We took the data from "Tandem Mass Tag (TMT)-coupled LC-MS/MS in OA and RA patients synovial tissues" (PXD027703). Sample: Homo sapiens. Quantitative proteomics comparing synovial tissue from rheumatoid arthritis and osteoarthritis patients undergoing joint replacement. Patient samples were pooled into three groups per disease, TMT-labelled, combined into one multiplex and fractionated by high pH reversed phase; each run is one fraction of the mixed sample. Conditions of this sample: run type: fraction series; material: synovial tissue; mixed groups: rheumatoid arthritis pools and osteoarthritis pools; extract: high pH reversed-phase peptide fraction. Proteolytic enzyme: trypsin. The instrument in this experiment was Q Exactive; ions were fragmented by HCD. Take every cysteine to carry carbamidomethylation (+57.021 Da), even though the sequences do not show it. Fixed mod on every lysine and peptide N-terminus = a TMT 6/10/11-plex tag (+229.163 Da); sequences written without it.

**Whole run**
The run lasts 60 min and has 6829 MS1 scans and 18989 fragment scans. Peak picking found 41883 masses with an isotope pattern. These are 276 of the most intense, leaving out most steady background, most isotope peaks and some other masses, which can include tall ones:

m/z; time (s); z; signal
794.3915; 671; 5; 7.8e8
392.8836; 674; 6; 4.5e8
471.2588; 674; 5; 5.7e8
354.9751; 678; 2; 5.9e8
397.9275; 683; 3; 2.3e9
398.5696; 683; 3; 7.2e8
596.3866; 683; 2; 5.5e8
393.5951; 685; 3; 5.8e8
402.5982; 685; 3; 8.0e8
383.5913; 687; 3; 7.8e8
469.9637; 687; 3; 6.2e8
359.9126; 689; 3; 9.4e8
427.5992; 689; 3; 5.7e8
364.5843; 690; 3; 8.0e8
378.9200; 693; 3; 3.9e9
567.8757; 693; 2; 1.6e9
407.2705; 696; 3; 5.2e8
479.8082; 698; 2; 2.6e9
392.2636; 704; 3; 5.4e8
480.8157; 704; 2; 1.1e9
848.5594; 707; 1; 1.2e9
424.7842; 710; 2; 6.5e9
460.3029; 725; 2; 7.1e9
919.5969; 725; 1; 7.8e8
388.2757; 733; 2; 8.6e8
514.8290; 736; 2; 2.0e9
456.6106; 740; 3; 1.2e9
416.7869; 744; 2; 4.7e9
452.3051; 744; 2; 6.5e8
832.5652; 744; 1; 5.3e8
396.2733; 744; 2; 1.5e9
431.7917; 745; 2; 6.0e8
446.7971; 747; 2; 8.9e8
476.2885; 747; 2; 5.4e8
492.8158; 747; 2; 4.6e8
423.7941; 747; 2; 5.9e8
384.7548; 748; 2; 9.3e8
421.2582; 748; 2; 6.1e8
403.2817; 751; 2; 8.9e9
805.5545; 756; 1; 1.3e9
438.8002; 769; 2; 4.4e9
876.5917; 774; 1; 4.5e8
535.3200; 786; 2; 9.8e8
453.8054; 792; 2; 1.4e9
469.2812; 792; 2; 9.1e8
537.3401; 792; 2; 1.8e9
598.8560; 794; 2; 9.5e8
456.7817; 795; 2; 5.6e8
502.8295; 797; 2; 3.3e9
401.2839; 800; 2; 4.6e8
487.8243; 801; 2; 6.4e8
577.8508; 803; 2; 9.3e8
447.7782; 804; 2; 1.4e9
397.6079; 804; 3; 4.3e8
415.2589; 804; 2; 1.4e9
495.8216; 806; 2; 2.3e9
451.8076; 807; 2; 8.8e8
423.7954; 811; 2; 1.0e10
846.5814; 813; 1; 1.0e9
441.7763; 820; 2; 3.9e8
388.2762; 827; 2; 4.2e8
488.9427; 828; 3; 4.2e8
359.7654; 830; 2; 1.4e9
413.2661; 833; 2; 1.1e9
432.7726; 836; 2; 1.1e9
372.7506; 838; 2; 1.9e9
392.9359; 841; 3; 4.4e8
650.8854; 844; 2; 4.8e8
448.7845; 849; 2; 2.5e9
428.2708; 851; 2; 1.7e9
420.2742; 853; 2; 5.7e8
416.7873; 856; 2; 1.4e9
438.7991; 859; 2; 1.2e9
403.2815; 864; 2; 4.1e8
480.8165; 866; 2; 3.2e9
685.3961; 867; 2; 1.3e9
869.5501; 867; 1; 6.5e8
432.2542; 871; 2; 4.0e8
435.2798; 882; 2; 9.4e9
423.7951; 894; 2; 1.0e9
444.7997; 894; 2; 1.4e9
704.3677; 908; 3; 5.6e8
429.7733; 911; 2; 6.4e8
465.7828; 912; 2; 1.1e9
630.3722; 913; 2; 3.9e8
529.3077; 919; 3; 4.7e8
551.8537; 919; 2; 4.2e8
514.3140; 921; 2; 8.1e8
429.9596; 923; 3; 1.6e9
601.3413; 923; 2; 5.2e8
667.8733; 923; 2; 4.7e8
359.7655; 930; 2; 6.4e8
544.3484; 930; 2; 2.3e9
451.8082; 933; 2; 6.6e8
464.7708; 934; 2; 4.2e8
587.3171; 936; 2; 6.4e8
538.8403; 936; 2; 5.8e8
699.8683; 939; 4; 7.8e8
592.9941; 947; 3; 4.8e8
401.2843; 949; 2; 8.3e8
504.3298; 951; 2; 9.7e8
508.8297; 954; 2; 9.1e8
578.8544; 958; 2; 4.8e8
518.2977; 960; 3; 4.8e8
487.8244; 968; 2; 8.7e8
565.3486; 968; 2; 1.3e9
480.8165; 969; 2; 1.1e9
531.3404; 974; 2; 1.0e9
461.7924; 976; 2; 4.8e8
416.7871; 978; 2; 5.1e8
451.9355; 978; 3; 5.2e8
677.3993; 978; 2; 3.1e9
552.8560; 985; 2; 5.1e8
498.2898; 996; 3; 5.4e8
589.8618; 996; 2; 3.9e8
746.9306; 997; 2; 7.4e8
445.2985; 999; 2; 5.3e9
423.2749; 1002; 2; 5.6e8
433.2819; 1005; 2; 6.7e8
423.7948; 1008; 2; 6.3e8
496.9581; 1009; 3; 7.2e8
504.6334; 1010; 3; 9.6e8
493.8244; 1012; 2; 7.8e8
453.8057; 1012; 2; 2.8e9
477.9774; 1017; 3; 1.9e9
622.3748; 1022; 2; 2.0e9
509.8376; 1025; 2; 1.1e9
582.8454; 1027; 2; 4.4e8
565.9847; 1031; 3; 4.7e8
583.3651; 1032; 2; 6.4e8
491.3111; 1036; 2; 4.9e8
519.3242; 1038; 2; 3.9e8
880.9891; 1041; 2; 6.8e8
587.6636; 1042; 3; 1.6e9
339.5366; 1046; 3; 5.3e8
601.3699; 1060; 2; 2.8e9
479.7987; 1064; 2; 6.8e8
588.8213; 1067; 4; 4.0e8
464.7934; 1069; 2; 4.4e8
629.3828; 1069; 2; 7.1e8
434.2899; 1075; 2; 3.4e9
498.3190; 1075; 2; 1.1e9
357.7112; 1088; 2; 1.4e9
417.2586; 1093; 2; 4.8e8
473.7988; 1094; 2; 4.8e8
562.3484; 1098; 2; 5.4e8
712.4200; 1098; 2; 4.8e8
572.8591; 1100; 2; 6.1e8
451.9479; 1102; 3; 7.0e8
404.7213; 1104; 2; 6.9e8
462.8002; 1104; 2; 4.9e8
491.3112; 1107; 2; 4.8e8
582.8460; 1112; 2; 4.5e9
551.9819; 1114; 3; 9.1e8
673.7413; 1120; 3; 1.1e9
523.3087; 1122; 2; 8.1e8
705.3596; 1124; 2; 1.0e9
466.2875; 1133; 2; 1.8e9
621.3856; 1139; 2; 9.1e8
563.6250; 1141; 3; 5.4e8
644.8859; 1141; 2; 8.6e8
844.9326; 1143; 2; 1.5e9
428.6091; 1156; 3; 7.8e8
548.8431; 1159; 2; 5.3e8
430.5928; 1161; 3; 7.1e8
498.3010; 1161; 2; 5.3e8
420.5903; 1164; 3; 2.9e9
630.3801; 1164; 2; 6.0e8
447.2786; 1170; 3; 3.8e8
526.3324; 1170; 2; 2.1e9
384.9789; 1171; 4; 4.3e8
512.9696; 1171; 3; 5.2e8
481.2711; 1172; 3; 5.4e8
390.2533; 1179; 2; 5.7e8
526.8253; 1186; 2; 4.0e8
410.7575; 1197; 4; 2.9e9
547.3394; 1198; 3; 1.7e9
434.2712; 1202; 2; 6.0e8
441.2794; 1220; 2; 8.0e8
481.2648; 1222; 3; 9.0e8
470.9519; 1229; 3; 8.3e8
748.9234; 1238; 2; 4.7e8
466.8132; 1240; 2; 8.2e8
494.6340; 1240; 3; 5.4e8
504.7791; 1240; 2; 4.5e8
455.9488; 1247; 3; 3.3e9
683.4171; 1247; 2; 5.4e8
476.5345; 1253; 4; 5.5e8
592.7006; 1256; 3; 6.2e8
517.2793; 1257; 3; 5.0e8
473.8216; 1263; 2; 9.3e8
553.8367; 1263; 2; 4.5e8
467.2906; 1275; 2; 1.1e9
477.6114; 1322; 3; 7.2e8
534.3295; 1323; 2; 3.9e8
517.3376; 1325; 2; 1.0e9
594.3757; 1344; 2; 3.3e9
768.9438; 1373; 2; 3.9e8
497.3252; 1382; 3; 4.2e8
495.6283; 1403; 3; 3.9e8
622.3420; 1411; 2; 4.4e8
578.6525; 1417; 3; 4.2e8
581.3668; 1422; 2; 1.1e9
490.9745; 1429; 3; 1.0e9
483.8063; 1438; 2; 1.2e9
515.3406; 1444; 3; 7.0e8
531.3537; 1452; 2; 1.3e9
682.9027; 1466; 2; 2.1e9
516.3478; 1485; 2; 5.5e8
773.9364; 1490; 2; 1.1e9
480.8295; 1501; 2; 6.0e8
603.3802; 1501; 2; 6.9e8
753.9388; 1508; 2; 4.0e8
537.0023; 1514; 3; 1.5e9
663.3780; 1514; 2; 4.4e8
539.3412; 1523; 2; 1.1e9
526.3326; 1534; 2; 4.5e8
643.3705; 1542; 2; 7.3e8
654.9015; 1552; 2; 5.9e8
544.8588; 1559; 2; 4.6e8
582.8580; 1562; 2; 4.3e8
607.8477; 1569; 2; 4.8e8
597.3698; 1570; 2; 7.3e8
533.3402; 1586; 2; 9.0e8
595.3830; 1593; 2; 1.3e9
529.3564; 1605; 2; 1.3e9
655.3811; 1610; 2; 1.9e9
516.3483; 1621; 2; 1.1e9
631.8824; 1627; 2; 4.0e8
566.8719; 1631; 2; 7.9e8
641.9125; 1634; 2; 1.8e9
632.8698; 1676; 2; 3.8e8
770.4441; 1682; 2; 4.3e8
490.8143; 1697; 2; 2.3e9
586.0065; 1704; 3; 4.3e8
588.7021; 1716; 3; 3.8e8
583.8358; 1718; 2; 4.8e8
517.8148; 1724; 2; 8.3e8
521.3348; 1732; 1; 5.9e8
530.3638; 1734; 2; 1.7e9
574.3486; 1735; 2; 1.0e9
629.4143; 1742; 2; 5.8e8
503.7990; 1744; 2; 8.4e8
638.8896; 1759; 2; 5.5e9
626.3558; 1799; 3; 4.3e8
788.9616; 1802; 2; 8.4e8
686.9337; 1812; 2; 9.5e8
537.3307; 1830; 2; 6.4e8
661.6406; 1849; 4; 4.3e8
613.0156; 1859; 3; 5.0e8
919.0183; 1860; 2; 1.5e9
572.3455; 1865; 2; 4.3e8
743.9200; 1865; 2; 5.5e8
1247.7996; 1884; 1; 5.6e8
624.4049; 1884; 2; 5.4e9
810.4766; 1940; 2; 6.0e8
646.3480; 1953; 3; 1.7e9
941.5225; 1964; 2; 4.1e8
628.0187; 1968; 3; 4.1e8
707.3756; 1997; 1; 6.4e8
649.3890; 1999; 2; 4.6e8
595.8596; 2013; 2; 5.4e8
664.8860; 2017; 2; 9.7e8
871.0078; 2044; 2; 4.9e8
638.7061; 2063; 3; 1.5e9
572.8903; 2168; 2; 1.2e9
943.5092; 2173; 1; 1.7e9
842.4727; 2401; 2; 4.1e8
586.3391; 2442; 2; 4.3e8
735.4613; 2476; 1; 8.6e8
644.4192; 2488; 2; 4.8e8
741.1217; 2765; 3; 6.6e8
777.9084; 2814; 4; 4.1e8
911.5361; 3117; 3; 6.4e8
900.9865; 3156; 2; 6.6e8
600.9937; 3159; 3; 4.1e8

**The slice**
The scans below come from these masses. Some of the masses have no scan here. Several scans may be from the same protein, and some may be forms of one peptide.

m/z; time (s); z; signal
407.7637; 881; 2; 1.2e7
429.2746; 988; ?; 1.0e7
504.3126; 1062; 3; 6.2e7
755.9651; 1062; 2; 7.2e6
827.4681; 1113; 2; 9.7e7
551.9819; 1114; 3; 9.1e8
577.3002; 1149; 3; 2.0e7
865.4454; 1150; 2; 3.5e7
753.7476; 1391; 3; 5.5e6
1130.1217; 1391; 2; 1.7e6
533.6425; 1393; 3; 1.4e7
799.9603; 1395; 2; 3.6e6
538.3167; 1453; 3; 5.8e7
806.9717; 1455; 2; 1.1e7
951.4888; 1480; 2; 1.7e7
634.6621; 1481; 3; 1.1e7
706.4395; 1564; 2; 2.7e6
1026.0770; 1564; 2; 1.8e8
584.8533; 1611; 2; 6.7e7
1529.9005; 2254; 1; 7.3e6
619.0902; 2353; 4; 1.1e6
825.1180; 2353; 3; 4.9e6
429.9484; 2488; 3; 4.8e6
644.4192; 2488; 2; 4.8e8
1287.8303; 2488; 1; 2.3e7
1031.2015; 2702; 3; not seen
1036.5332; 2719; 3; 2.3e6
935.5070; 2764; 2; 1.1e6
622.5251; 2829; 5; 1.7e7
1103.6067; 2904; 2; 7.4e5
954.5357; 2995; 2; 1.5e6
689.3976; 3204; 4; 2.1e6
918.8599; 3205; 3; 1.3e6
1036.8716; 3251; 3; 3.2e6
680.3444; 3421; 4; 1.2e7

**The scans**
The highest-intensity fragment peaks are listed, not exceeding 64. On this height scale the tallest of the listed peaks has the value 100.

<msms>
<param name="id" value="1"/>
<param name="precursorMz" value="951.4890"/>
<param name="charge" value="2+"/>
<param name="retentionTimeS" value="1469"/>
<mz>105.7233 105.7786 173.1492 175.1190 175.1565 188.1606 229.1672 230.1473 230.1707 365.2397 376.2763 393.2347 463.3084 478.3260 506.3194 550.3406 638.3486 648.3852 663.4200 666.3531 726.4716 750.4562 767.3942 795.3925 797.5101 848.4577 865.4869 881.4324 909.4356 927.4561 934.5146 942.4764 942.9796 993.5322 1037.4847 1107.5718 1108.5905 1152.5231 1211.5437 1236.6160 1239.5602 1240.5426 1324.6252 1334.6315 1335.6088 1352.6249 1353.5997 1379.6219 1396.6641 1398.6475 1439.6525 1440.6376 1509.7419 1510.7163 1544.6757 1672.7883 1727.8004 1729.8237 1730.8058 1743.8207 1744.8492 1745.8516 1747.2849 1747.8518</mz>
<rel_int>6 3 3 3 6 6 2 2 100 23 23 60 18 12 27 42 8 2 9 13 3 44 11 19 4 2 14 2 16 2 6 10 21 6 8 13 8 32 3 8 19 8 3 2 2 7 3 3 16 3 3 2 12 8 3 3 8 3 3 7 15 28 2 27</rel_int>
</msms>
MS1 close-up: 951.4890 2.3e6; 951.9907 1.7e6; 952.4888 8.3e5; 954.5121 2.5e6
Best hit: YICENQDSISSK
Confidence in the match: very strong
Assignments: whole tag at 230.1707, b1 at 393.2347, y5 at 750.4562, y3 at 550.3406, b7 at 1152.5231, b2 at 506.3194, a1 at 365.2397, y1 at 376.2763, p-NH3++ at 942.9796, b8 at 1239.5602, b4 at 795.3925, y2 at 463.3084, y10 at 1396.6641, b5 at 909.4356, y6 at 865.4869, b3 at 666.3531, y8 at 1107.5718, a2 at 478.3260, y11 at 1509.7419, a4 at 767.3942, p-H2O++ at 942.4764, y4 at 663.4200, b6 at 1037.4847, y9 at 1236.6160, a3 at 638.3486, b9 at 1352.6249, y7 at 993.5322, y10-NH3 at 1379.6219, b10 at 1439.6525, b9-H2O at 1334.6315, b9-NH3 at 1335.6088, y6-NH3 at 848.4577

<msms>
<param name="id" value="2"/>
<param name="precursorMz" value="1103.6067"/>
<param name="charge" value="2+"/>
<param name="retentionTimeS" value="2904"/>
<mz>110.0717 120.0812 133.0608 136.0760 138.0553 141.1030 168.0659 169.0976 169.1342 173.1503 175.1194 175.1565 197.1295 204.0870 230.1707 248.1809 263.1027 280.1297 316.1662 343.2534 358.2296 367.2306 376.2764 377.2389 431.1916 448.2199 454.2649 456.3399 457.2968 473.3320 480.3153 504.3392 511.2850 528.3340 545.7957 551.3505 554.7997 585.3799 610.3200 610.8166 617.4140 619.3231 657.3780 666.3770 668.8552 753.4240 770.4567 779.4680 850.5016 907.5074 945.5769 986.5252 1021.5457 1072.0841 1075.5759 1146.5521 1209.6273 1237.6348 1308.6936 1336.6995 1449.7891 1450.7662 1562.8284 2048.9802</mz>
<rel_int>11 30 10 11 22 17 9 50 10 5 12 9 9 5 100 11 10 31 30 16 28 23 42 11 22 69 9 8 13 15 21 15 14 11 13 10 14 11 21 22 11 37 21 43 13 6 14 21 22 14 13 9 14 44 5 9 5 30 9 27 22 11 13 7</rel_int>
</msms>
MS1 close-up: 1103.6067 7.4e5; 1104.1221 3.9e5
Best hit: HIADLAGNSEVILPVPAFN
Confidence in the match: very strong
Assignments: whole tag at 230.1707, y4 at 448.2199, int. PA at 169.0976, b4 at 666.3770, b10++ at 619.3231, y2 at 280.1297, F immonium at 120.0812, b10 at 1237.6348, int. PAF at 316.1662, b11 at 1336.6995, b1 at 367.2306, y4-NH3 at 431.1916, b10-NH3++ at 610.8166, b6 at 850.5016, b12 at 1449.7891, b2 at 480.3153, b5 at 779.4680, b10-H2O++ at 610.3200, int. PA-CO at 141.1030, b7 at 907.5074, b9++ at 554.7997, b11++ at 668.8552, b9-H2O++ at 545.7957, H immonium at 110.0717, int. PV-CO at 169.1342, b3 at 551.3505, y1 at 133.0608, y2-NH3 at 263.1027, int. PV at 197.1295

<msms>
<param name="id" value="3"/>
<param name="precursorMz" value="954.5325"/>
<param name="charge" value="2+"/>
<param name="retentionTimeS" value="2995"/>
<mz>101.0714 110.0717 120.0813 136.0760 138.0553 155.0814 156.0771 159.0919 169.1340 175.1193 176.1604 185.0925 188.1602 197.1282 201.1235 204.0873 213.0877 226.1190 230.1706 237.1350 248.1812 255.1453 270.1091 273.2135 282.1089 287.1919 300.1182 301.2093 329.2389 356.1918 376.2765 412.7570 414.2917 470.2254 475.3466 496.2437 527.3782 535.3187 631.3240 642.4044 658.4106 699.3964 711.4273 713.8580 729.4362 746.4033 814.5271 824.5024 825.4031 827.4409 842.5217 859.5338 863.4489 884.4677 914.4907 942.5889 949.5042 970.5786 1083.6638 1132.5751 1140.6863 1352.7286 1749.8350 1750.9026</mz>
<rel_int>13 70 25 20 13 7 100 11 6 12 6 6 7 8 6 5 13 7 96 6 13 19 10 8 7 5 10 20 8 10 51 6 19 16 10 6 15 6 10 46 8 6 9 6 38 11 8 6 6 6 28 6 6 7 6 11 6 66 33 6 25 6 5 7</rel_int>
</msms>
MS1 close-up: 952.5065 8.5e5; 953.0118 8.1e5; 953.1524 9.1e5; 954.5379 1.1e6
Best hit: ALLDSLQLGPDSLTVH
Confidence in the match: very strong
Assignments: y1 at 156.0771, whole tag at 230.1706, H immonium at 110.0717, b7 at 970.5786, b4 at 642.4044, b5 at 729.4362, b8 at 1083.6638, b6 at 842.5217, b9 at 1140.6863, b1 at 301.2093, b2 at 414.2917, y2 at 255.1453, b3 at 527.3782, int. PD at 213.0877, Q immonium at 101.0714, a7 at 942.5889, int. GPD at 270.1091, int. PDS at 300.1182, y3 at 356.1918, b5-H2O at 711.4273, a6 at 814.5271, a1 at 273.2135, int. PDS-H2O at 282.1089, int. GP at 155.0814, b6-H2O at 824.5024, int. SL at 201.1235, int. PD-CO at 185.0925, y2-H2O at 237.1350

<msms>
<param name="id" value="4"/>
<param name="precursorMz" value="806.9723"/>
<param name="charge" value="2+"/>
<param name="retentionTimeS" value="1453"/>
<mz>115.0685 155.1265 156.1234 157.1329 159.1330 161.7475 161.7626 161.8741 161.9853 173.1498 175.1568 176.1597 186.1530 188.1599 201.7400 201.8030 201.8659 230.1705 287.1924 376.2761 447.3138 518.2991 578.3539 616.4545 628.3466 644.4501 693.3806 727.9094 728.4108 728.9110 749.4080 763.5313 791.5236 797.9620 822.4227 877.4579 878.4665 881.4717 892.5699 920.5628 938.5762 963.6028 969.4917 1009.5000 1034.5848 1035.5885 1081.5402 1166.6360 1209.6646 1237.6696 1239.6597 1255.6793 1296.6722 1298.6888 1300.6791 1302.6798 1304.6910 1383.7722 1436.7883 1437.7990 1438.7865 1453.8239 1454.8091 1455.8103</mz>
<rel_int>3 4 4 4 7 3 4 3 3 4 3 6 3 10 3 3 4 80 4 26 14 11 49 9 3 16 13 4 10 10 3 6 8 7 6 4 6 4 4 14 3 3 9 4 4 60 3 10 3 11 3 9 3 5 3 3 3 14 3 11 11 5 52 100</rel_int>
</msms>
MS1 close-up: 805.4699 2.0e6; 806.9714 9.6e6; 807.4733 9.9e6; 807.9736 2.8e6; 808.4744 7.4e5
Best hit: GKFEDMAK
Confidence in the match: very strong
Assignments: whole tag at 230.1705, b5 at 1035.5885, y3 at 578.3539, y1 at 376.2761, b2 at 644.4501, y2 at 447.3138, b4 at 920.5628, y4 at 693.3806, b5++ at 518.2991, b7 at 1237.6696, b6 at 1166.6360, y6 at 969.4917, a2 at 616.4545, b3 at 791.5236, p-H2O++ at 797.9620, y5 at 822.4227, a3 at 763.5313, a4 at 892.5699, b1 at 287.1924, int. KFED at 749.4080, a7 at 1209.6646

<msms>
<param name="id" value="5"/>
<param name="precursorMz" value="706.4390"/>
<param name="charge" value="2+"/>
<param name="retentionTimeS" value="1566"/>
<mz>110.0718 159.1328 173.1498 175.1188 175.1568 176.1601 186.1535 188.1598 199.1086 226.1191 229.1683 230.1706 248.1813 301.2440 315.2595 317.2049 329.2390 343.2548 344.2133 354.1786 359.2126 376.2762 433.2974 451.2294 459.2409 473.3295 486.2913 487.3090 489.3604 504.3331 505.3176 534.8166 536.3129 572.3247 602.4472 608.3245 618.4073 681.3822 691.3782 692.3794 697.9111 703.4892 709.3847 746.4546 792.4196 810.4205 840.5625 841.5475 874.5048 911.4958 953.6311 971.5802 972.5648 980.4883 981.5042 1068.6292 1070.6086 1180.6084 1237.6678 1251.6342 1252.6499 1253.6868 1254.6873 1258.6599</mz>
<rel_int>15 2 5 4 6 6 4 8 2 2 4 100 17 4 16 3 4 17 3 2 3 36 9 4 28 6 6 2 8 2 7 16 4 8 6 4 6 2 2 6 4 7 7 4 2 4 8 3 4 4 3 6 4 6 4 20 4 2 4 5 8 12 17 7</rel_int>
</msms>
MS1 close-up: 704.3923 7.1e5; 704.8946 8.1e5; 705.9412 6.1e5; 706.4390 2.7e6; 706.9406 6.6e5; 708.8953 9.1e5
Best hit: NDIHTLLK
Confidence in the match: very strong
Assignments: whole tag at 230.1706, y1 at 376.2762, b2 at 459.2409, H immonium at 110.0718, y2 at 489.3604, b3 at 572.3247, y4 at 703.4892, b4 at 709.3847, y3 at 602.4472, b1 at 344.2133, y6 at 953.6311, b5-H2O at 792.4196, b4-H2O at 691.3782

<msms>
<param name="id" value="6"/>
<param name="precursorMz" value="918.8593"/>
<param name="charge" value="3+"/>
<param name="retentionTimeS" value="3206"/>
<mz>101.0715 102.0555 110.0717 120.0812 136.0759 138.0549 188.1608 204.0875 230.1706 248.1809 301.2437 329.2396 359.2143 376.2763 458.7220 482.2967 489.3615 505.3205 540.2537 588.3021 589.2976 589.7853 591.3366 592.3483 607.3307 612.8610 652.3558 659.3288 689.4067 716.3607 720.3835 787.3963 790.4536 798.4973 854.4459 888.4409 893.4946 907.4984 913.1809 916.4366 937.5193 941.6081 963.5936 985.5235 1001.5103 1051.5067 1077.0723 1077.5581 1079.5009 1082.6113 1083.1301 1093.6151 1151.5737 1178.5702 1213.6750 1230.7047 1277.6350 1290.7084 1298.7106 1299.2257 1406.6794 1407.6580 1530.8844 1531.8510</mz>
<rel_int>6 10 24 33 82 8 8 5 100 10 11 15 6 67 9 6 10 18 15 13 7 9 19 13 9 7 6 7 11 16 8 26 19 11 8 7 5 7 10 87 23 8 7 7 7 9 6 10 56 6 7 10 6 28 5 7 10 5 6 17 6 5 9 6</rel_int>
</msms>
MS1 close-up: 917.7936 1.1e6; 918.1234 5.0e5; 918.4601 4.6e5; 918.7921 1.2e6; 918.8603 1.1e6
Best hit: VFDEFKPLVEEPQNLIK with a sodium ion in place of a proton (+21.982 Da); the site is not settled
Confidence in the match: strong
Assignments: whole tag at 230.1706, y1 at 376.2763, F immonium at 120.0812, b3 at 591.3366, b1 at 329.2396, a1 at 301.2437, y2 at 489.3615, E immonium at 102.0555, p-NH3+++ at 913.1809, y11 at 1530.8844, y6 at 941.6081, b4 at 720.3835, b6++ at 612.8610, b11++ at 907.4984, y14++ at 1082.6113, y9-NH3++ at 652.3558, b14++ at 1077.0723, Q immonium at 101.0715, y16++ at 1213.6750

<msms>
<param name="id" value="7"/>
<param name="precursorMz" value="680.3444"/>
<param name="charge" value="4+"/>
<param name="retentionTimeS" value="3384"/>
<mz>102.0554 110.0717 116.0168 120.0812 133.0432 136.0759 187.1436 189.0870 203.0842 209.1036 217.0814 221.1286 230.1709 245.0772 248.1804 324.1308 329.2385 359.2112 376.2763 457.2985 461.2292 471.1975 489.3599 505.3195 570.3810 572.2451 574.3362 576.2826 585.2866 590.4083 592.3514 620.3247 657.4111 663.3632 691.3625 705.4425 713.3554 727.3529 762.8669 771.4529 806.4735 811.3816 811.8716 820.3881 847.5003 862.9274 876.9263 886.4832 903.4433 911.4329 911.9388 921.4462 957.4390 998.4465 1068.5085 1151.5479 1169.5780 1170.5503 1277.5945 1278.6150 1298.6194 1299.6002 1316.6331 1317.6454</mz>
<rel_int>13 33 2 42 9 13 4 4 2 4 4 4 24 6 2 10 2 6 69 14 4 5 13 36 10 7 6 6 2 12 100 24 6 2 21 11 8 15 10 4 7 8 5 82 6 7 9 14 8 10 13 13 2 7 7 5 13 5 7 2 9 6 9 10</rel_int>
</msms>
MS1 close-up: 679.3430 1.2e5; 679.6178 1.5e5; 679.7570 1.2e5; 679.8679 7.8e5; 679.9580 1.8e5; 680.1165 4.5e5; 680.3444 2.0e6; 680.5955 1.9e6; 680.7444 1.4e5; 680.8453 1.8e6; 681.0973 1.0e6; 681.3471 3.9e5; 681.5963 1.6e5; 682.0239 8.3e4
Best hit: EFNAETFTFHADICTLSEK
Confidence in the match: very strong
Assignments: y3 at 592.3514, b5 at 820.3881, y1 at 376.2763, F immonium at 120.0812, y2 at 505.3195, H immonium at 110.0717, whole tag at 230.1709, b3 at 620.3247, b4 at 691.3625, b10++ at 727.3529, b6 at 921.4462, b8 at 1169.5780, E immonium at 102.0554, y4 at 705.4425, b9 13C at 1317.6454, int. HAD at 324.1308, b11++ at 762.8669, b13++ at 876.9263, C(cam) immonium at 133.0432, b9 at 1316.6331, b9-H2O at 1298.6194, b6-H2O at 903.4433, b12-H2O++ at 811.3816, y5 at 806.4735, b7 at 1068.5085, b15-H2O++ at 998.4465, b1 at 359.2112, y3-H2O at 574.3362, b9-NH3 at 1299.6002, b12-NH3++ at 811.8716, b8-H2O at 1151.5479, int. FHAD at 471.1975, int. SE-CO at 189.0870, int. HA at 209.1036, int. SE at 217.0814, a4 at 663.3632

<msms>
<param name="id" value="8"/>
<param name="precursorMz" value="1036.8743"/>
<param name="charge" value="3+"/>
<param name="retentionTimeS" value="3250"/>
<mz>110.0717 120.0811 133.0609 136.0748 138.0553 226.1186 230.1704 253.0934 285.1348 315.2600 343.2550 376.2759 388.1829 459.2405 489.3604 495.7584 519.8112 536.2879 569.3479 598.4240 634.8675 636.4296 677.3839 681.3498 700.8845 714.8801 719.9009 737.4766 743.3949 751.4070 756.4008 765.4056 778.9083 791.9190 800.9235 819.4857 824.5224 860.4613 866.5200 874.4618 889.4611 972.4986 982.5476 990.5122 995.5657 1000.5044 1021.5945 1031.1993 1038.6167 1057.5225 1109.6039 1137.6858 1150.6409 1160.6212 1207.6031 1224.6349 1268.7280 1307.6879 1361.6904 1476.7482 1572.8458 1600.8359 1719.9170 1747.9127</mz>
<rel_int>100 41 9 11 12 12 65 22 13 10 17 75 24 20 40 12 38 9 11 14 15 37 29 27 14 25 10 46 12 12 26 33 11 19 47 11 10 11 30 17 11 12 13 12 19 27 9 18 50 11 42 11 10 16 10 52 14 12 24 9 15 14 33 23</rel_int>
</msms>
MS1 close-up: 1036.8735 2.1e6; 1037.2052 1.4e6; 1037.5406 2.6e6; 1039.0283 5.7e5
Best hit: LVRPEVDVMCTAFHDNEETFLK
Confidence in the match: very strong
Assignments: H immonium at 110.0717, y1 at 376.2759, whole tag at 230.1704, y8 at 1224.6349, b7 at 1038.6167, b12++ at 800.9235, y4 at 737.4766, y7 at 1109.6039, F immonium at 120.0811, y2 at 489.3604, b7++ at 519.8112, y3 at 636.4296, b11++ at 765.4056, a13 at 1719.9170, y5 at 866.5200, y9++ at 681.3498, b15++ at 1000.5044, b11-H2O++ at 756.4008, b10++ at 714.8801, y9 at 1361.6904, b13 at 1747.9127, int. HD at 253.0934, y6 at 995.5657, b12-H2O++ at 791.9190, p-NH3+++ at 1031.1993, b1 at 343.2550, b13++ at 874.4618, b9++ at 634.8675, a12 at 1572.8458, b12 at 1600.8359, b3 at 598.4240, b9 at 1268.7280, int. FH at 285.1348, b16++ at 1057.5225, b8 at 1137.6858, b8++ at 569.3479, y8-NH3 at 1207.6031, a1 at 315.2600, b5 at 824.5224, b7-NH3 at 1021.5945

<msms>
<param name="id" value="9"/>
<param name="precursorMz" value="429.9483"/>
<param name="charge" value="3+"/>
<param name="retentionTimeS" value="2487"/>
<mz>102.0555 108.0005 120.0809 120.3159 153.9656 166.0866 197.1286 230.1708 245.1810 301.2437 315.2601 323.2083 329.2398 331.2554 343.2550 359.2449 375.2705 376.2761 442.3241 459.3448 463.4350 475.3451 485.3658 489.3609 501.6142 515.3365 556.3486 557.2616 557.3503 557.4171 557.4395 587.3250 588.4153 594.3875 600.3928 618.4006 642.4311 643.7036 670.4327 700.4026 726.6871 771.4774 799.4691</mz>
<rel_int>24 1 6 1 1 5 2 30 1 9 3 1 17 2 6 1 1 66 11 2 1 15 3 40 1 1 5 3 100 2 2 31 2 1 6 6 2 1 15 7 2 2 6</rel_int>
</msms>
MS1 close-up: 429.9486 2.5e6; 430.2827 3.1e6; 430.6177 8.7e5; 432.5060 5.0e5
Best hit: VLDLELK
Confidence in the match: very strong
Assignments: b3 at 557.3503, y1 at 376.2761, y2 at 489.3609, whole tag at 230.1708, E immonium at 102.0555, b1 at 329.2398, b4 at 670.4327, b2 at 442.3241, a1 at 301.2437, y3 at 618.4006, b5 at 799.4691, y3-H2O at 600.3928, a5 at 771.4774, y1-NH3 at 359.2449, y2++ at 245.1810

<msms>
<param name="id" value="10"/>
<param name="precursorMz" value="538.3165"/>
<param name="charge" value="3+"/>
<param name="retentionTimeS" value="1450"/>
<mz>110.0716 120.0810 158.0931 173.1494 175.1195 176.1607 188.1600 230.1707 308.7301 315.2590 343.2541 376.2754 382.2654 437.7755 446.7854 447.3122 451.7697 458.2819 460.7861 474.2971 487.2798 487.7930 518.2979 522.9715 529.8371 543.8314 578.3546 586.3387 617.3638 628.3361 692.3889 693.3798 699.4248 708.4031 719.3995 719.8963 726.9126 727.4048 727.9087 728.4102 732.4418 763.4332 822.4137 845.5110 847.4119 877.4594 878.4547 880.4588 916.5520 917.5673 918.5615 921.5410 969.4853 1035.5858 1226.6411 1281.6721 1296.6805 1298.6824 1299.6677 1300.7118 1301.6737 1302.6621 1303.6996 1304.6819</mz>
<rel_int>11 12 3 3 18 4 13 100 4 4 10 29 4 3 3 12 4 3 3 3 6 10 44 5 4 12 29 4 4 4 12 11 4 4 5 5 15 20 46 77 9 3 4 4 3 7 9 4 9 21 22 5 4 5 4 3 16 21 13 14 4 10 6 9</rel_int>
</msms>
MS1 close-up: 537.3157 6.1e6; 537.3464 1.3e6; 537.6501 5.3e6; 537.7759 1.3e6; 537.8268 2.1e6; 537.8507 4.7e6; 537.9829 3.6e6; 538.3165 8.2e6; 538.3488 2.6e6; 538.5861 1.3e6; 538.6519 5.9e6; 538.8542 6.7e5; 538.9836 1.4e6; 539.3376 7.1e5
The same neutral mass as scan 4, in a different charge state and at about the same time. The peaks in common include that scan's b5, b5++, y1, y2, y3, y4, y5 and y6.
Best hit: GKFEDMAK
Confidence in the match: very strong
Assignments: whole tag at 230.1707, b5++ at 518.2979, y3 at 578.3546, y1 at 376.2754, y2 at 447.3122, F immonium at 120.0810, y4 at 693.3798, b5 at 1035.5858, y6 at 969.4853, y5 at 822.4137, b4++ at 460.7861

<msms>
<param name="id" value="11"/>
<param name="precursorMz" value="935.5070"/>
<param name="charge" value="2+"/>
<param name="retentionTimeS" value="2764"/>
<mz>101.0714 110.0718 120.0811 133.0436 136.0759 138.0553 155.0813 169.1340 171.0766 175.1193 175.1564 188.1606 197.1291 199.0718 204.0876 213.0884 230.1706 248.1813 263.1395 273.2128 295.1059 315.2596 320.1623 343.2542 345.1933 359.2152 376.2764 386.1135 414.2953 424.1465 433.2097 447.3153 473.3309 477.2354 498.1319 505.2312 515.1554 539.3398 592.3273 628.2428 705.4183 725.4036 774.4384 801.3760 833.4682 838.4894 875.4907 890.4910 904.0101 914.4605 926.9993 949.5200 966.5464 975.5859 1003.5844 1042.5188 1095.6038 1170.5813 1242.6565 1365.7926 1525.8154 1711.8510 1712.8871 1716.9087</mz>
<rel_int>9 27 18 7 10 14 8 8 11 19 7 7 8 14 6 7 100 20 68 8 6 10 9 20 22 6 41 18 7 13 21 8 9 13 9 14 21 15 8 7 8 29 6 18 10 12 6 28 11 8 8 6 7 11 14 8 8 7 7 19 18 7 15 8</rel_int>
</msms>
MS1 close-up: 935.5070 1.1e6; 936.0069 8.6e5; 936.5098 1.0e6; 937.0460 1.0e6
Best hit: DCPAQLQQLLELGR
Confidence in the match: very strong
Assignments: whole tag at 230.1706, b1 at 345.1933, y12 at 1365.7926, y1 at 175.1193, b11 at 1525.8154, b5 at 801.3760, b2 at 505.2312, a2 at 477.2354, Q immonium at 101.0714, p-NH3++ at 926.9993, b6 at 914.4605, b7 at 1042.5188, C(cam) immonium at 133.0436, b8 at 1170.5813

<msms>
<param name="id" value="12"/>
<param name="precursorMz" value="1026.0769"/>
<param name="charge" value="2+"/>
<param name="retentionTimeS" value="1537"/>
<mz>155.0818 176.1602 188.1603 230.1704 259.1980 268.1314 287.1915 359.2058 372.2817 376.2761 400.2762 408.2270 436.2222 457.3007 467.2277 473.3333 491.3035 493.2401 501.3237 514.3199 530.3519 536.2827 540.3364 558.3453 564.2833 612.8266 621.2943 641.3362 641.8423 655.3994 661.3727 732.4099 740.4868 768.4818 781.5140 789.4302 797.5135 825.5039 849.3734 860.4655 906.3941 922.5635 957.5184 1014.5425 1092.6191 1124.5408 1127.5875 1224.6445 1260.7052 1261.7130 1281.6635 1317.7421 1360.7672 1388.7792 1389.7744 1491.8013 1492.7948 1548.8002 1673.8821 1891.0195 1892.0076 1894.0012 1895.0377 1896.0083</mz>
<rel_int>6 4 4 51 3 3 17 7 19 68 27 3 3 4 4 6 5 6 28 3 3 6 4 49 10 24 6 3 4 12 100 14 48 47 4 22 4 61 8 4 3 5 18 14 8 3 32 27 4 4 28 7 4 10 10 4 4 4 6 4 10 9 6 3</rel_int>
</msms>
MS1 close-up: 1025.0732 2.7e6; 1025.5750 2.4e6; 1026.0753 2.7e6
Best hit: GLTGPIGPPGPAGAN[+0.9840]GEK at M+2
Confidence in the match: strong
Assignments: y1 at 376.2761, b7 at 825.5039, whole tag at 230.1704, b4 at 558.3453, a6 at 740.4868, b6 at 768.4818, y10 at 1127.5875, y12 at 1281.6635, b3 at 501.3237, b2 at 400.2762, y11 at 1224.6445, y11++ at 612.8266, a2 at 372.2817, b1 at 287.1915, b5 at 655.3994, b17 at 1673.8821, a3 at 473.3333, int. GP at 155.0818, b8 at 922.5635, y12++ 13C at 641.8423, b4-H2O at 540.3364, y14 13C at 1492.7948, a7 at 797.5135, y14 at 1491.8013, y12++ at 641.3362, a4 at 530.3519, a1 at 259.1980

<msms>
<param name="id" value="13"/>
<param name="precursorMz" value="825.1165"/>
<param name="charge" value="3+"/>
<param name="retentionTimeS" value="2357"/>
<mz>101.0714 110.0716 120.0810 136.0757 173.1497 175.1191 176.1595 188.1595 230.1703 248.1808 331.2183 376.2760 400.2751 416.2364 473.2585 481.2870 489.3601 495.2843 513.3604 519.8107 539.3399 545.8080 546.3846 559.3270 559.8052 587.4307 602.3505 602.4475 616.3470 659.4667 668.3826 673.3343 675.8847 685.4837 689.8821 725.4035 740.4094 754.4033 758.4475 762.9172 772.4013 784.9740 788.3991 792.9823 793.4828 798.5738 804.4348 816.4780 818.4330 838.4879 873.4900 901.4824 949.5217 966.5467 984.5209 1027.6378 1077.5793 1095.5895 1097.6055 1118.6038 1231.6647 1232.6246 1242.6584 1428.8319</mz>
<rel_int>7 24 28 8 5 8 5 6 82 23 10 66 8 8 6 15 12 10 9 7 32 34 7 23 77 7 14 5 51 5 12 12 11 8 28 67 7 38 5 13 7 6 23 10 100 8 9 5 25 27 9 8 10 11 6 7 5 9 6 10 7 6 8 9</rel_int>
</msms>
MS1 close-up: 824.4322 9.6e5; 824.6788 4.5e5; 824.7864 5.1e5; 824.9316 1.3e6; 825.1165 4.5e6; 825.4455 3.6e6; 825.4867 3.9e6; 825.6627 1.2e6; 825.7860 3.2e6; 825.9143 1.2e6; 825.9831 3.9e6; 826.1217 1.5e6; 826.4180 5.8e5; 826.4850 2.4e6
Best hit: KQNCELFEQLGEYK
Confidence in the match: very strong
Assignments: whole tag at 230.1703, b5++ at 559.8052, y4 at 725.4035, y1 at 376.2760, b6++ at 616.3470, b8++ at 754.4033, y2 at 539.3399, F immonium at 120.0810, b7++ at 689.8821, y5 at 838.4879, b9++ at 818.4330, y3 at 668.3826, y6 at 966.5467, y6-NH3 at 949.5217, b5 at 1118.6038, b4++ at 495.2843, y7 at 1095.5895, Y immonium at 136.0757, y8 at 1242.6584, Q immonium at 101.0714, b1 at 587.4307, y7-H2O at 1077.5793

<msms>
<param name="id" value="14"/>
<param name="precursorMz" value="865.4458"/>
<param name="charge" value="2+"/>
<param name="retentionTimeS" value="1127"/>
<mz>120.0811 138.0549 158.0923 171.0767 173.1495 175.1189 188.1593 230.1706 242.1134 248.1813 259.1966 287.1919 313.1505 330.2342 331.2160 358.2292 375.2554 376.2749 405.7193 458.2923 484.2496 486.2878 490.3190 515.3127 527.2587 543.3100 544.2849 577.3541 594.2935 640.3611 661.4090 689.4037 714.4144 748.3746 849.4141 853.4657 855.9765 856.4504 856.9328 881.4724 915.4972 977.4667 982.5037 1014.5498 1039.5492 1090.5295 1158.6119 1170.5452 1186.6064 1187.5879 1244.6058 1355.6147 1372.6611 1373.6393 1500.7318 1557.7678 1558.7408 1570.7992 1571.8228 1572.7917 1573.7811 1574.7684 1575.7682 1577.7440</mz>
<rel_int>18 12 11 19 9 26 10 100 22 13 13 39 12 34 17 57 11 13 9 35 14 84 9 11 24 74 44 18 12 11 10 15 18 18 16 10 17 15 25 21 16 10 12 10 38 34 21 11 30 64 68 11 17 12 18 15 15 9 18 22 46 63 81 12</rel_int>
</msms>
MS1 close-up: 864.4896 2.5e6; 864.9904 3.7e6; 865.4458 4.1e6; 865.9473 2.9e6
Best hit: GAQGPP[+15.9949]GATGFP[+15.9949]GAAGR
Confidence in the match: moderate
Assignments: whole tag at 230.1706, b3 at 486.2878, b4 at 543.3100, y14 at 1244.6058, y13 at 1187.5879, b2 at 358.2292, y6 at 544.2849, b1 at 287.1919, a3 at 458.2923, a2 at 330.2342, y12 at 1090.5295, b11 at 1186.6064, y1 at 175.1189, p-NH3++ at 856.9328, y6-NH3 at 527.2587, int. P[+15.9949]GA at 242.1134, b8 at 881.4724, a11 at 1158.6119, int. P[+15.9949]G at 171.0767, F immonium at 120.0811, y8 at 748.3746, y15 at 1372.6611, y9 at 849.4141, a1 at 259.1966, int. P[+15.9949]GAA at 313.1505, y13++ at 594.2935, y13-NH3 at 1170.5452, b5 at 640.3611, a4 at 515.3127, y1-NH3 at 158.0923

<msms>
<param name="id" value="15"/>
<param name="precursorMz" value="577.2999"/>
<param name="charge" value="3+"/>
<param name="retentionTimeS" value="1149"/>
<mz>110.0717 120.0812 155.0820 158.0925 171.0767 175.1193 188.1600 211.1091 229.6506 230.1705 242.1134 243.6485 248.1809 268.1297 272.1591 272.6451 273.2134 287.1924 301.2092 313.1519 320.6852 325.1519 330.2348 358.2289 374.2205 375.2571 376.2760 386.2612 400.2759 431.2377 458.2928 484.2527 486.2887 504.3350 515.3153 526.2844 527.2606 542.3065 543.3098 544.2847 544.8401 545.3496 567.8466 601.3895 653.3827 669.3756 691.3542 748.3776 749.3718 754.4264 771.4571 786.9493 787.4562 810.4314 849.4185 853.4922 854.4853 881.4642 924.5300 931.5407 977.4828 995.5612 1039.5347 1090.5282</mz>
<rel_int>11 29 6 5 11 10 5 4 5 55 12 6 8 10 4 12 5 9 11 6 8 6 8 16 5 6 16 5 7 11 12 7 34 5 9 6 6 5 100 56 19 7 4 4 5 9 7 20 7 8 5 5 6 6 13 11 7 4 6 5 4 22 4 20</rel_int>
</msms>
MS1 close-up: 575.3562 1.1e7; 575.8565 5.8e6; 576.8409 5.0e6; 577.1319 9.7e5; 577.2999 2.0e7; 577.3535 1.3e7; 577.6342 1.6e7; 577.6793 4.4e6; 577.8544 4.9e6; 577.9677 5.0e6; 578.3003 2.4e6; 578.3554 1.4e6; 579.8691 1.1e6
Best hit: GAQGPP[+15.9949]GATGFP[+15.9949]GAAGR
Confidence in the match: strong
Assignments: b4 at 543.3098, y6 at 544.2847, whole tag at 230.1705, b3 at 486.2887, F immonium at 120.0812, y12 at 1090.5282, y8 at 748.3776, b2 at 358.2289, y9 at 849.4185, int. P[+15.9949]GA at 242.1134, y6++ at 272.6451, a3 at 458.2928, int. P[+15.9949]G at 171.0767, y5 at 431.2377, int. GPP[+15.9949] at 268.1297, y1 at 175.1193, b1 at 287.1924, a4 at 515.3153, a2 at 330.2348, y7 at 691.3542, b7 at 810.4314, int. GP at 155.0820, int. GPP[+15.9949]G at 325.1519, int. P[+15.9949]GAA at 313.1519, b4-NH3 at 526.2844, y6-NH3 at 527.2606, y1-NH3 at 158.0925, b8 at 881.4642, b10 at 1039.5347, int. PP[+15.9949] at 211.1091, y11 at 977.4828

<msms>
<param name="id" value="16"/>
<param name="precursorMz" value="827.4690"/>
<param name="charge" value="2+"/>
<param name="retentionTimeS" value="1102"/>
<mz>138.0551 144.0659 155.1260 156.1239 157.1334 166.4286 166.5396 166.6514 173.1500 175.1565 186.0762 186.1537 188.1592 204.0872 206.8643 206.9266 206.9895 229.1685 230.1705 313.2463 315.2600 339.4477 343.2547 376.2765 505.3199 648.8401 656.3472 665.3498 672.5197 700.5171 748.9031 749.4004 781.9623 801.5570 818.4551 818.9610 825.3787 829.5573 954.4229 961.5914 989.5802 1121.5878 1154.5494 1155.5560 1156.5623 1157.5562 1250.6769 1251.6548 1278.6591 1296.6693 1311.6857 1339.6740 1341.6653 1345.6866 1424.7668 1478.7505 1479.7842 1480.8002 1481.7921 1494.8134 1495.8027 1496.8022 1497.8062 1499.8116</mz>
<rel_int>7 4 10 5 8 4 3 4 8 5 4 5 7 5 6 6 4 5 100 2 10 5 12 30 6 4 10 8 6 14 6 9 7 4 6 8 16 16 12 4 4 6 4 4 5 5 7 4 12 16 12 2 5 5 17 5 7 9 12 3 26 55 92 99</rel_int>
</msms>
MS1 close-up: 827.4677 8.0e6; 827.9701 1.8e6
Best hit: LKECCEK
Confidence in the match: moderate
Runners-up: IKECCEK (very weak)
These differ only by I and L, which have the same mass.
Assignments under the best match: whole tag at 230.1705, y1 at 376.2765, b3 at 829.5573, y4 at 825.3787, b2 at 700.5171, b6 at 1278.6591, y6 at 1311.6857, y5 at 954.4229, b1 at 343.2547, y6++ at 656.3472, a1 at 315.2600, y3 at 665.3498, p-NH3++ at 818.9610, y2 at 505.3199, a2 at 672.5197, p-H2O++ at 818.4551, a3 at 801.5570, a4 at 961.5914, b4 at 989.5802

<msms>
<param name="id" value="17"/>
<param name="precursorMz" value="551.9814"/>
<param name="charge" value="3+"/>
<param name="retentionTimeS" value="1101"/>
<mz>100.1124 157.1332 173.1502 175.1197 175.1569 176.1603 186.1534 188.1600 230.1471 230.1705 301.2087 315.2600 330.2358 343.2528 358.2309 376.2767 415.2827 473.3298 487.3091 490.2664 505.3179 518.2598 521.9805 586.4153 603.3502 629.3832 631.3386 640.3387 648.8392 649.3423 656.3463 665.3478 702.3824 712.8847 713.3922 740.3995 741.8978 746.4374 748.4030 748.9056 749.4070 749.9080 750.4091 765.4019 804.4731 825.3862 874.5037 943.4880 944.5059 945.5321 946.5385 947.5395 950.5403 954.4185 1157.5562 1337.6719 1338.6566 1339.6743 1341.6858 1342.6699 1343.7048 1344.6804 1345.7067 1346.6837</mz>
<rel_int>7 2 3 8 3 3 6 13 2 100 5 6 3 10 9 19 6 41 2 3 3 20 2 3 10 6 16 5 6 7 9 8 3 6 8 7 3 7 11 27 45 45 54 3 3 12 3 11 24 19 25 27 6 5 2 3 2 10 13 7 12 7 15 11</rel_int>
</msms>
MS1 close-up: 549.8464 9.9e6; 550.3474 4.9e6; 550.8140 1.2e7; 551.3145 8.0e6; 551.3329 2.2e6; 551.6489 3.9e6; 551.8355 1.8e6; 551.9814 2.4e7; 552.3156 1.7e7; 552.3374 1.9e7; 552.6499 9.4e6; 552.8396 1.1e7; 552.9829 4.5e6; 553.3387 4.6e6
Best hit: LKECCEK
Confidence in the match: moderate
Runners-up: IKECCEK (very weak)
These differ only by I and L, which have the same mass.
Assignments under the best match: whole tag at 230.1705, y1 at 376.2767, y4 at 825.3862, b1 at 343.2528, y6++ at 656.3463, y3 at 665.3478, b3++ at 415.2827, a1 at 315.2600, y5 at 954.4185, y2 at 505.3179, y2-H2O at 487.3091

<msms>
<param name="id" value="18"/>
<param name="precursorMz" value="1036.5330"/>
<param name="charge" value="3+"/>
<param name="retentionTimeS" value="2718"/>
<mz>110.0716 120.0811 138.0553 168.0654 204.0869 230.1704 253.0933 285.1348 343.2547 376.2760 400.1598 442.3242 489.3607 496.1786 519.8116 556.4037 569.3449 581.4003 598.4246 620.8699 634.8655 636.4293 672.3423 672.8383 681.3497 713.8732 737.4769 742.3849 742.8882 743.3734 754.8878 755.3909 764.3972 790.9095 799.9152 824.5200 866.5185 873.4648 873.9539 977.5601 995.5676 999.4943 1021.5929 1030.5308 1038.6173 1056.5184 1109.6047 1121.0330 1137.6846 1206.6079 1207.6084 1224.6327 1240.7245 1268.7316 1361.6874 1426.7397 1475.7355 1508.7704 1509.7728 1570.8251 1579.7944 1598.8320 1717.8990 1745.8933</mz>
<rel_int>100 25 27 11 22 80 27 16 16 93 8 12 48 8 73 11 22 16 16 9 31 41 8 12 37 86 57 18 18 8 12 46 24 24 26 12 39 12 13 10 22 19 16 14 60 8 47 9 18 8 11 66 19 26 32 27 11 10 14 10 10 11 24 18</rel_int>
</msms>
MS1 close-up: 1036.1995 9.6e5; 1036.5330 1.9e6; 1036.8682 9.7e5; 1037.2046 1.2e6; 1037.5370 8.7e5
Best hit: no confident match

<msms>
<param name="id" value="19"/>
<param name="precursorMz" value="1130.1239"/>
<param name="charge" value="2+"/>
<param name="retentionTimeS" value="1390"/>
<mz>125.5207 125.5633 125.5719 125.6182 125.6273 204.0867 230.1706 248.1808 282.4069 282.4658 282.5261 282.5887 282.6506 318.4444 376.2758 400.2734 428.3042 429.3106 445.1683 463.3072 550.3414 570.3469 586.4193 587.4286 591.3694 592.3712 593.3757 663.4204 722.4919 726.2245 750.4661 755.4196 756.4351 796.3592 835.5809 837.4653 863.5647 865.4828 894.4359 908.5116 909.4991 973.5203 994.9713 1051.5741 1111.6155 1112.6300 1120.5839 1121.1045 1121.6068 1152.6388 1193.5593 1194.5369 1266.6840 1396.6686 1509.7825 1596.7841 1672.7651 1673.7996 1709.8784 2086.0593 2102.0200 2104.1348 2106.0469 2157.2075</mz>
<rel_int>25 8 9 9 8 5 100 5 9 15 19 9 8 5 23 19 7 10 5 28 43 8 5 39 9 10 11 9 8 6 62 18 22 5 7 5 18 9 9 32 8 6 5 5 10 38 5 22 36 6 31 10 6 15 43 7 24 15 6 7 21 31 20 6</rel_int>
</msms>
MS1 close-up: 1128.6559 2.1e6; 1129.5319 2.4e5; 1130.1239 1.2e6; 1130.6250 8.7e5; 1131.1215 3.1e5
Against scan 1, the neutral mass is about 357.27 Da heavier. Recurring here: scan 1's y1, y2, y3, y4, y5, y6 and y10. Moved by the same mass: scan 1's b4 to 1152.6388 (b5 here), b5 to 1266.6840 (b6 here), b7 to 1509.7825 (b8 here), b9 to 1709.8784 (b10 here).
Best hit: KYICENQDSISSK
Confidence in the match: very strong
Assignments: whole tag at 230.1706, y5 at 750.4661, b8 at 1509.7825, y3 at 550.3414, b1 at 587.4286, p-NH3++ at 1121.6068, y2 at 463.3072, y1 at 376.2758, p-H2O++ at 1121.1045, b3 at 863.5647, y10 at 1396.6686, y6 at 865.4828, y4 at 663.4204, a2 at 722.4919, a3 at 835.5809, b9 at 1596.7841, b6 at 1266.6840, b5 at 1152.6388, b10 at 1709.8784, int. NQDS at 445.1683

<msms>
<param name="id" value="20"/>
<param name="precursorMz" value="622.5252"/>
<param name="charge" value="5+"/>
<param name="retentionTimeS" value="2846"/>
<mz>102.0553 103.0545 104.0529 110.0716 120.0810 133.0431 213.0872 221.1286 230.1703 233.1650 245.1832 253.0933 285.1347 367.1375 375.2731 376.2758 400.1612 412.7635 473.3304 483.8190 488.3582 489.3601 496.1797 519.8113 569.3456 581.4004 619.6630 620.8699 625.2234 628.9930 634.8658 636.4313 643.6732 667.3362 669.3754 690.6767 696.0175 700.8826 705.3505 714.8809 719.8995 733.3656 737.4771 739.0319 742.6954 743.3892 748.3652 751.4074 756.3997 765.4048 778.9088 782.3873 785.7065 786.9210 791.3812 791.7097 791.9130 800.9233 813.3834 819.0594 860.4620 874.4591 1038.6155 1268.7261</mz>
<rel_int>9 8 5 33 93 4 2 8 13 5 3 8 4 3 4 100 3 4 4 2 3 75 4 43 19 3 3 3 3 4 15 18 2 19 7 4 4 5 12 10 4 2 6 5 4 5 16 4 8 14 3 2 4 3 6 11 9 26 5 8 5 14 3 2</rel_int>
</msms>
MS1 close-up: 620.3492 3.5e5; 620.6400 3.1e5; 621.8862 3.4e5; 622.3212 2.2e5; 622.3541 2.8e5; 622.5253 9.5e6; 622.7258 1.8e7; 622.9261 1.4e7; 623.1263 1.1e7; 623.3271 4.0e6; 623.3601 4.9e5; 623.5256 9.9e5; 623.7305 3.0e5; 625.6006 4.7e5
The same neutral mass as scan 8, at another charge, but 7 min earlier. Shared peaks include scan 8's b10++, b11++, b12++, b13++, y1, y2, y3 and y4.
Best hit: LVRPEVDVMCTAFHDNEETFLK
Confidence in the match: very strong
Assignments: y1 at 376.2758, F immonium at 120.0810, y2 at 489.3601, b7++ at 519.8113, H immonium at 110.0716, b12++ at 800.9233, b15+++ at 667.3362, b8++ at 569.3456, y3 at 636.4313, b17+++ at 748.3652, b9++ at 634.8658, b11++ at 765.4048, b13++ at 874.4591, whole tag at 230.1703, b16+++ at 705.3505, b18+++ 13C at 791.7097, b10++ at 714.8809, E immonium at 102.0553, b12-H2O++ at 791.9130, b11-H2O++ at 756.3997, int. HD at 253.0933, b18+++ at 791.3812, y4 at 737.4771, M immonium at 104.0529, int. HDNE at 496.1797, C(cam) immonium at 133.0431, b14+++ at 628.9930, b5++ at 412.7635, int. FH at 285.1347, b7 at 1038.6155, b3-NH3 at 581.4004, y2++ at 245.1832, int. HDN at 367.1375, int. FHD at 400.1612, b9 at 1268.7261

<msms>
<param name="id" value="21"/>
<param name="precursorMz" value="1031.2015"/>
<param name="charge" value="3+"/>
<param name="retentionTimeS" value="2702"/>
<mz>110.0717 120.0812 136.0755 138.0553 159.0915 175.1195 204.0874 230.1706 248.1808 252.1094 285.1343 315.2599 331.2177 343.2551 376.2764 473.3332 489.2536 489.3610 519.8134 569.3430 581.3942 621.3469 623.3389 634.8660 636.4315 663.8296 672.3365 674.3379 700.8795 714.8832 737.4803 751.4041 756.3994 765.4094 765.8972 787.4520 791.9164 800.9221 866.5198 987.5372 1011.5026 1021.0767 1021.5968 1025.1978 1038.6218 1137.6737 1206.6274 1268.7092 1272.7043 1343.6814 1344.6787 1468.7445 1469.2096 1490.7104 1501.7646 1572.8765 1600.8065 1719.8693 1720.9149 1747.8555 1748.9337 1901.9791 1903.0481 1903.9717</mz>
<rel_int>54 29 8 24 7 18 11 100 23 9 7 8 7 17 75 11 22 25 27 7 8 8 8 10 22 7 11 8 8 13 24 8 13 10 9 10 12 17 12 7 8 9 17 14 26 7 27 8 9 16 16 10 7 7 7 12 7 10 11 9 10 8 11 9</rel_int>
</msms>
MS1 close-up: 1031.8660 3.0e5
Best hit: LVRPEVDVMCTAFHDN[-17.0265]EETFLK
Confidence in the match: very weak
Assignments: whole tag at 230.1706, y1 at 376.2764, H immonium at 110.0717, F immonium at 120.0812, b7++ at 519.8134, b7 at 1038.6218, y2 at 489.3610, y4 at 737.4803, y3 at 636.4315, b12++ at 800.9221, b7-NH3 at 1021.5968, b1 at 343.2551, y9 at 1344.6787, p-H2O+++ at 1025.1978, b11-H2O++ at 756.3994, b10++ at 714.8832, b12-H2O++ at 791.9164, y5 at 866.5198, b11++ at 765.4094, b9++ at 634.8660, b9 at 1268.7092, b3-NH3 at 581.3942, a1 at 315.2599, b8++ at 569.3430, b8 at 1137.6737, int. FH at 285.1343, y9-H2O++ at 663.8296

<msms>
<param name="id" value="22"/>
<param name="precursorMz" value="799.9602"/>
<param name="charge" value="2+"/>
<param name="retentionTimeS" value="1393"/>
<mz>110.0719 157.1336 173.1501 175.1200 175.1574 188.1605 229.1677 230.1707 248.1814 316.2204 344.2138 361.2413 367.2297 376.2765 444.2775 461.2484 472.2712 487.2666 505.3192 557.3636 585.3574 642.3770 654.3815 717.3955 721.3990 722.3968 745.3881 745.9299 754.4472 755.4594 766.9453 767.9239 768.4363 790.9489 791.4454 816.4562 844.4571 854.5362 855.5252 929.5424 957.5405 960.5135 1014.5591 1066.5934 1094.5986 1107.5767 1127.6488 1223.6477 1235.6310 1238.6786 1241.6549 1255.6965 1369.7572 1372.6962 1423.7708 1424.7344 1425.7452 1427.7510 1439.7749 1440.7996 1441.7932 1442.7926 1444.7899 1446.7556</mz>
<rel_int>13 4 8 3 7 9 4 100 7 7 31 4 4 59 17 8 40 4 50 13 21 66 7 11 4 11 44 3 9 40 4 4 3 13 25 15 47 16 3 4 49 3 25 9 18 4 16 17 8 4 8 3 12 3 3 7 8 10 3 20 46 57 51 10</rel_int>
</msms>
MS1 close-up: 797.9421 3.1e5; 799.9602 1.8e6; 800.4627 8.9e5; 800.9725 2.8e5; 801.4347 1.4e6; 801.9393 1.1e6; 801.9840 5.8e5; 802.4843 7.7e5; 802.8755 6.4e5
Best hit: NQLCVLHEK
Confidence in the match: very strong
Assignments: whole tag at 230.1707, y3 at 642.3770, y1 at 376.2765, y2 at 505.3192, b6 at 957.5405, b5 at 844.4571, b4 at 745.3881, y4 at 755.4594, b2 at 472.2712, b1 at 344.2138, y6 at 1014.5591, p-NH3++ at 791.4454, b3 at 585.3574, b7 at 1094.5986, a2 at 444.2775, b8 at 1223.6477, y5 at 854.5362, y7 at 1127.6488, a5 at 816.4562, H immonium at 110.0719, p-H2O++ at 790.9489, a3 at 557.3636, a4 at 717.3955, a1 at 316.2204, y8-NH3 at 1238.6786, a6 at 929.5424, y8 at 1255.6965

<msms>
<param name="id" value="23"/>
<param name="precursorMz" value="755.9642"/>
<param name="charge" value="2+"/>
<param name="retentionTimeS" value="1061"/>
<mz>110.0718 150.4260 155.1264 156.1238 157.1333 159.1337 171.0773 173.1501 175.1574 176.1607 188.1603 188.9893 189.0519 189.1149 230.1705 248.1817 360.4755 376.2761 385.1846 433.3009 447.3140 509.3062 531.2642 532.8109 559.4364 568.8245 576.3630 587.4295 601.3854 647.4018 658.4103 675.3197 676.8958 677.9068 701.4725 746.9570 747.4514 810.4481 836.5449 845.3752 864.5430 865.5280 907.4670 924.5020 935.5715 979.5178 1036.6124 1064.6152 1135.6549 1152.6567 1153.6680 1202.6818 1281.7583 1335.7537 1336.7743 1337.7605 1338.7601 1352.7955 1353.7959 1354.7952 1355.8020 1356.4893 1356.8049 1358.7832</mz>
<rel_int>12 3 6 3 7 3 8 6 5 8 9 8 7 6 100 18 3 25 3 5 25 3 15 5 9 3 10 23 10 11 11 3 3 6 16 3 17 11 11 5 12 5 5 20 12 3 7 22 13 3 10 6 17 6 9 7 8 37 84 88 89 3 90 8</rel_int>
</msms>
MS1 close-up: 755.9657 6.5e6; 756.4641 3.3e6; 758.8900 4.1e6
Best hit: KNYAEAK
Confidence in the match: very strong
Assignments: whole tag at 230.1705, y1 at 376.2761, y2 at 447.3140, b1 at 587.4295, b5 at 1064.6152, y6 at 924.5020, p-NH3++ at 747.4514, b2 at 701.4725, b6 at 1135.6549, b3 at 864.5430, b4 at 935.5715, a3 at 836.5449, y3 at 576.3630, a1 at 559.4364, y6-NH3 at 907.4670, b5++ at 532.8109, p-H2O++ at 746.9570

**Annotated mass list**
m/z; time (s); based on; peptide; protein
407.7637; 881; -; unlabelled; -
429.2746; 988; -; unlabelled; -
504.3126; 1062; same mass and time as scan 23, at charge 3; KNYAEAK; ALB
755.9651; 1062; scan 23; KNYAEAK; ALB
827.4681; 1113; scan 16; LKECCEK (I or L uncertain); ALB (or a close relative)
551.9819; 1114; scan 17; LKECCEK (I or L uncertain); ALB (or a close relative)
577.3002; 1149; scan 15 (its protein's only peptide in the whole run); GAQGPP[+15.9949]GATGFP[+15.9949]GAAGR; COL2A1 (rests on one peptide)
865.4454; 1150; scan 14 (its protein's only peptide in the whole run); GAQGPP[+15.9949]GATGFP[+15.9949]GAAGR (uncertain); COL2A1, if the peptide is right (rests on one peptide)
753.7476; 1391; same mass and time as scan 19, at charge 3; KYICENQDSISSK; ALB
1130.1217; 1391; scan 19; KYICENQDSISSK; ALB
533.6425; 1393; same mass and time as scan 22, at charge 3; NQLCVLHEK; ALB
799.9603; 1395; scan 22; NQLCVLHEK; ALB
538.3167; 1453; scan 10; GKFEDMAK; HMGB1 (or a close relative)
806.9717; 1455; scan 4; GKFEDMAK; HMGB1 (or a close relative)
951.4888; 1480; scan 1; YICENQDSISSK; ALB
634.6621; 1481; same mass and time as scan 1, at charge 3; YICENQDSISSK; ALB
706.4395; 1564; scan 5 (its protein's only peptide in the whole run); NDIHTLLK; EEF1E1 (rests on one peptide)
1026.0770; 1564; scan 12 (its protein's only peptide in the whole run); GLTGPIGPPGPAGAN[+0.9840]GEK at M+2; COL2A1 (rests on one peptide)
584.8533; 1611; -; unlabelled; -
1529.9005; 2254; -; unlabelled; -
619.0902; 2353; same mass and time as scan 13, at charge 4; KQNCELFEQLGEYK; ALB
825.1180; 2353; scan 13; KQNCELFEQLGEYK; ALB
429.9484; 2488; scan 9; VLDLELK; ANXA1
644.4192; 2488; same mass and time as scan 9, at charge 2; VLDLELK; ANXA1
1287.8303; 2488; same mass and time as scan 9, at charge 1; VLDLELK; ANXA1
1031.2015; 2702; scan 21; LVRPEVDVMCTAFHDN[-17.0265]EETFLK (only a guess); ALB, if the peptide is right
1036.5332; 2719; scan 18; unlabelled; -
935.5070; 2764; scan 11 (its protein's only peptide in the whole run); DCPAQLQQLLELGR; HFE (rests on one peptide)
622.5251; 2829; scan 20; LVRPEVDVMCTAFHDNEETFLK; ALB
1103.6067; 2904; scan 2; HIADLAGNSEVILPVPAFN; ENO1
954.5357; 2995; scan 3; ALLDSLQLGPDSLTVH; GANAB
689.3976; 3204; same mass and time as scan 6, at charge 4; VFDEFKPLVEEPQNLIK with a sodium ion in place of a proton (+21.982 Da) (unlocalised); ALB
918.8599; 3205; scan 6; VFDEFKPLVEEPQNLIK + a sodium ion in place of a proton (+21.982 Da) (site open); ALB
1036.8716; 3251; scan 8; LVRPEVDVMCTAFHDNEETFLK; ALB
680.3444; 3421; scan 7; EFNAETFTFHADICTLSEK; ALB

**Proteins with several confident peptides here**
- Scans 1, 6, 7, 8, 13, 16, 17, 19, 20, 22 and 23: 9 peptides of Albumin (ALB, P02768). These scans cover residues 139-160, 286-305, 341-347, 397-426, 482-490 and 525-543 of its 609 residues. 1 of the peptides could also come from a close relative. Scan 21 may belong here too.
- Scans 12 and 15: 2 peptides of Collagen alpha-1(II) chain (COL2A1, P02458). These scans cover residues 786-803 and 888-904 of its 1487 residues. Scan 14 may belong here too.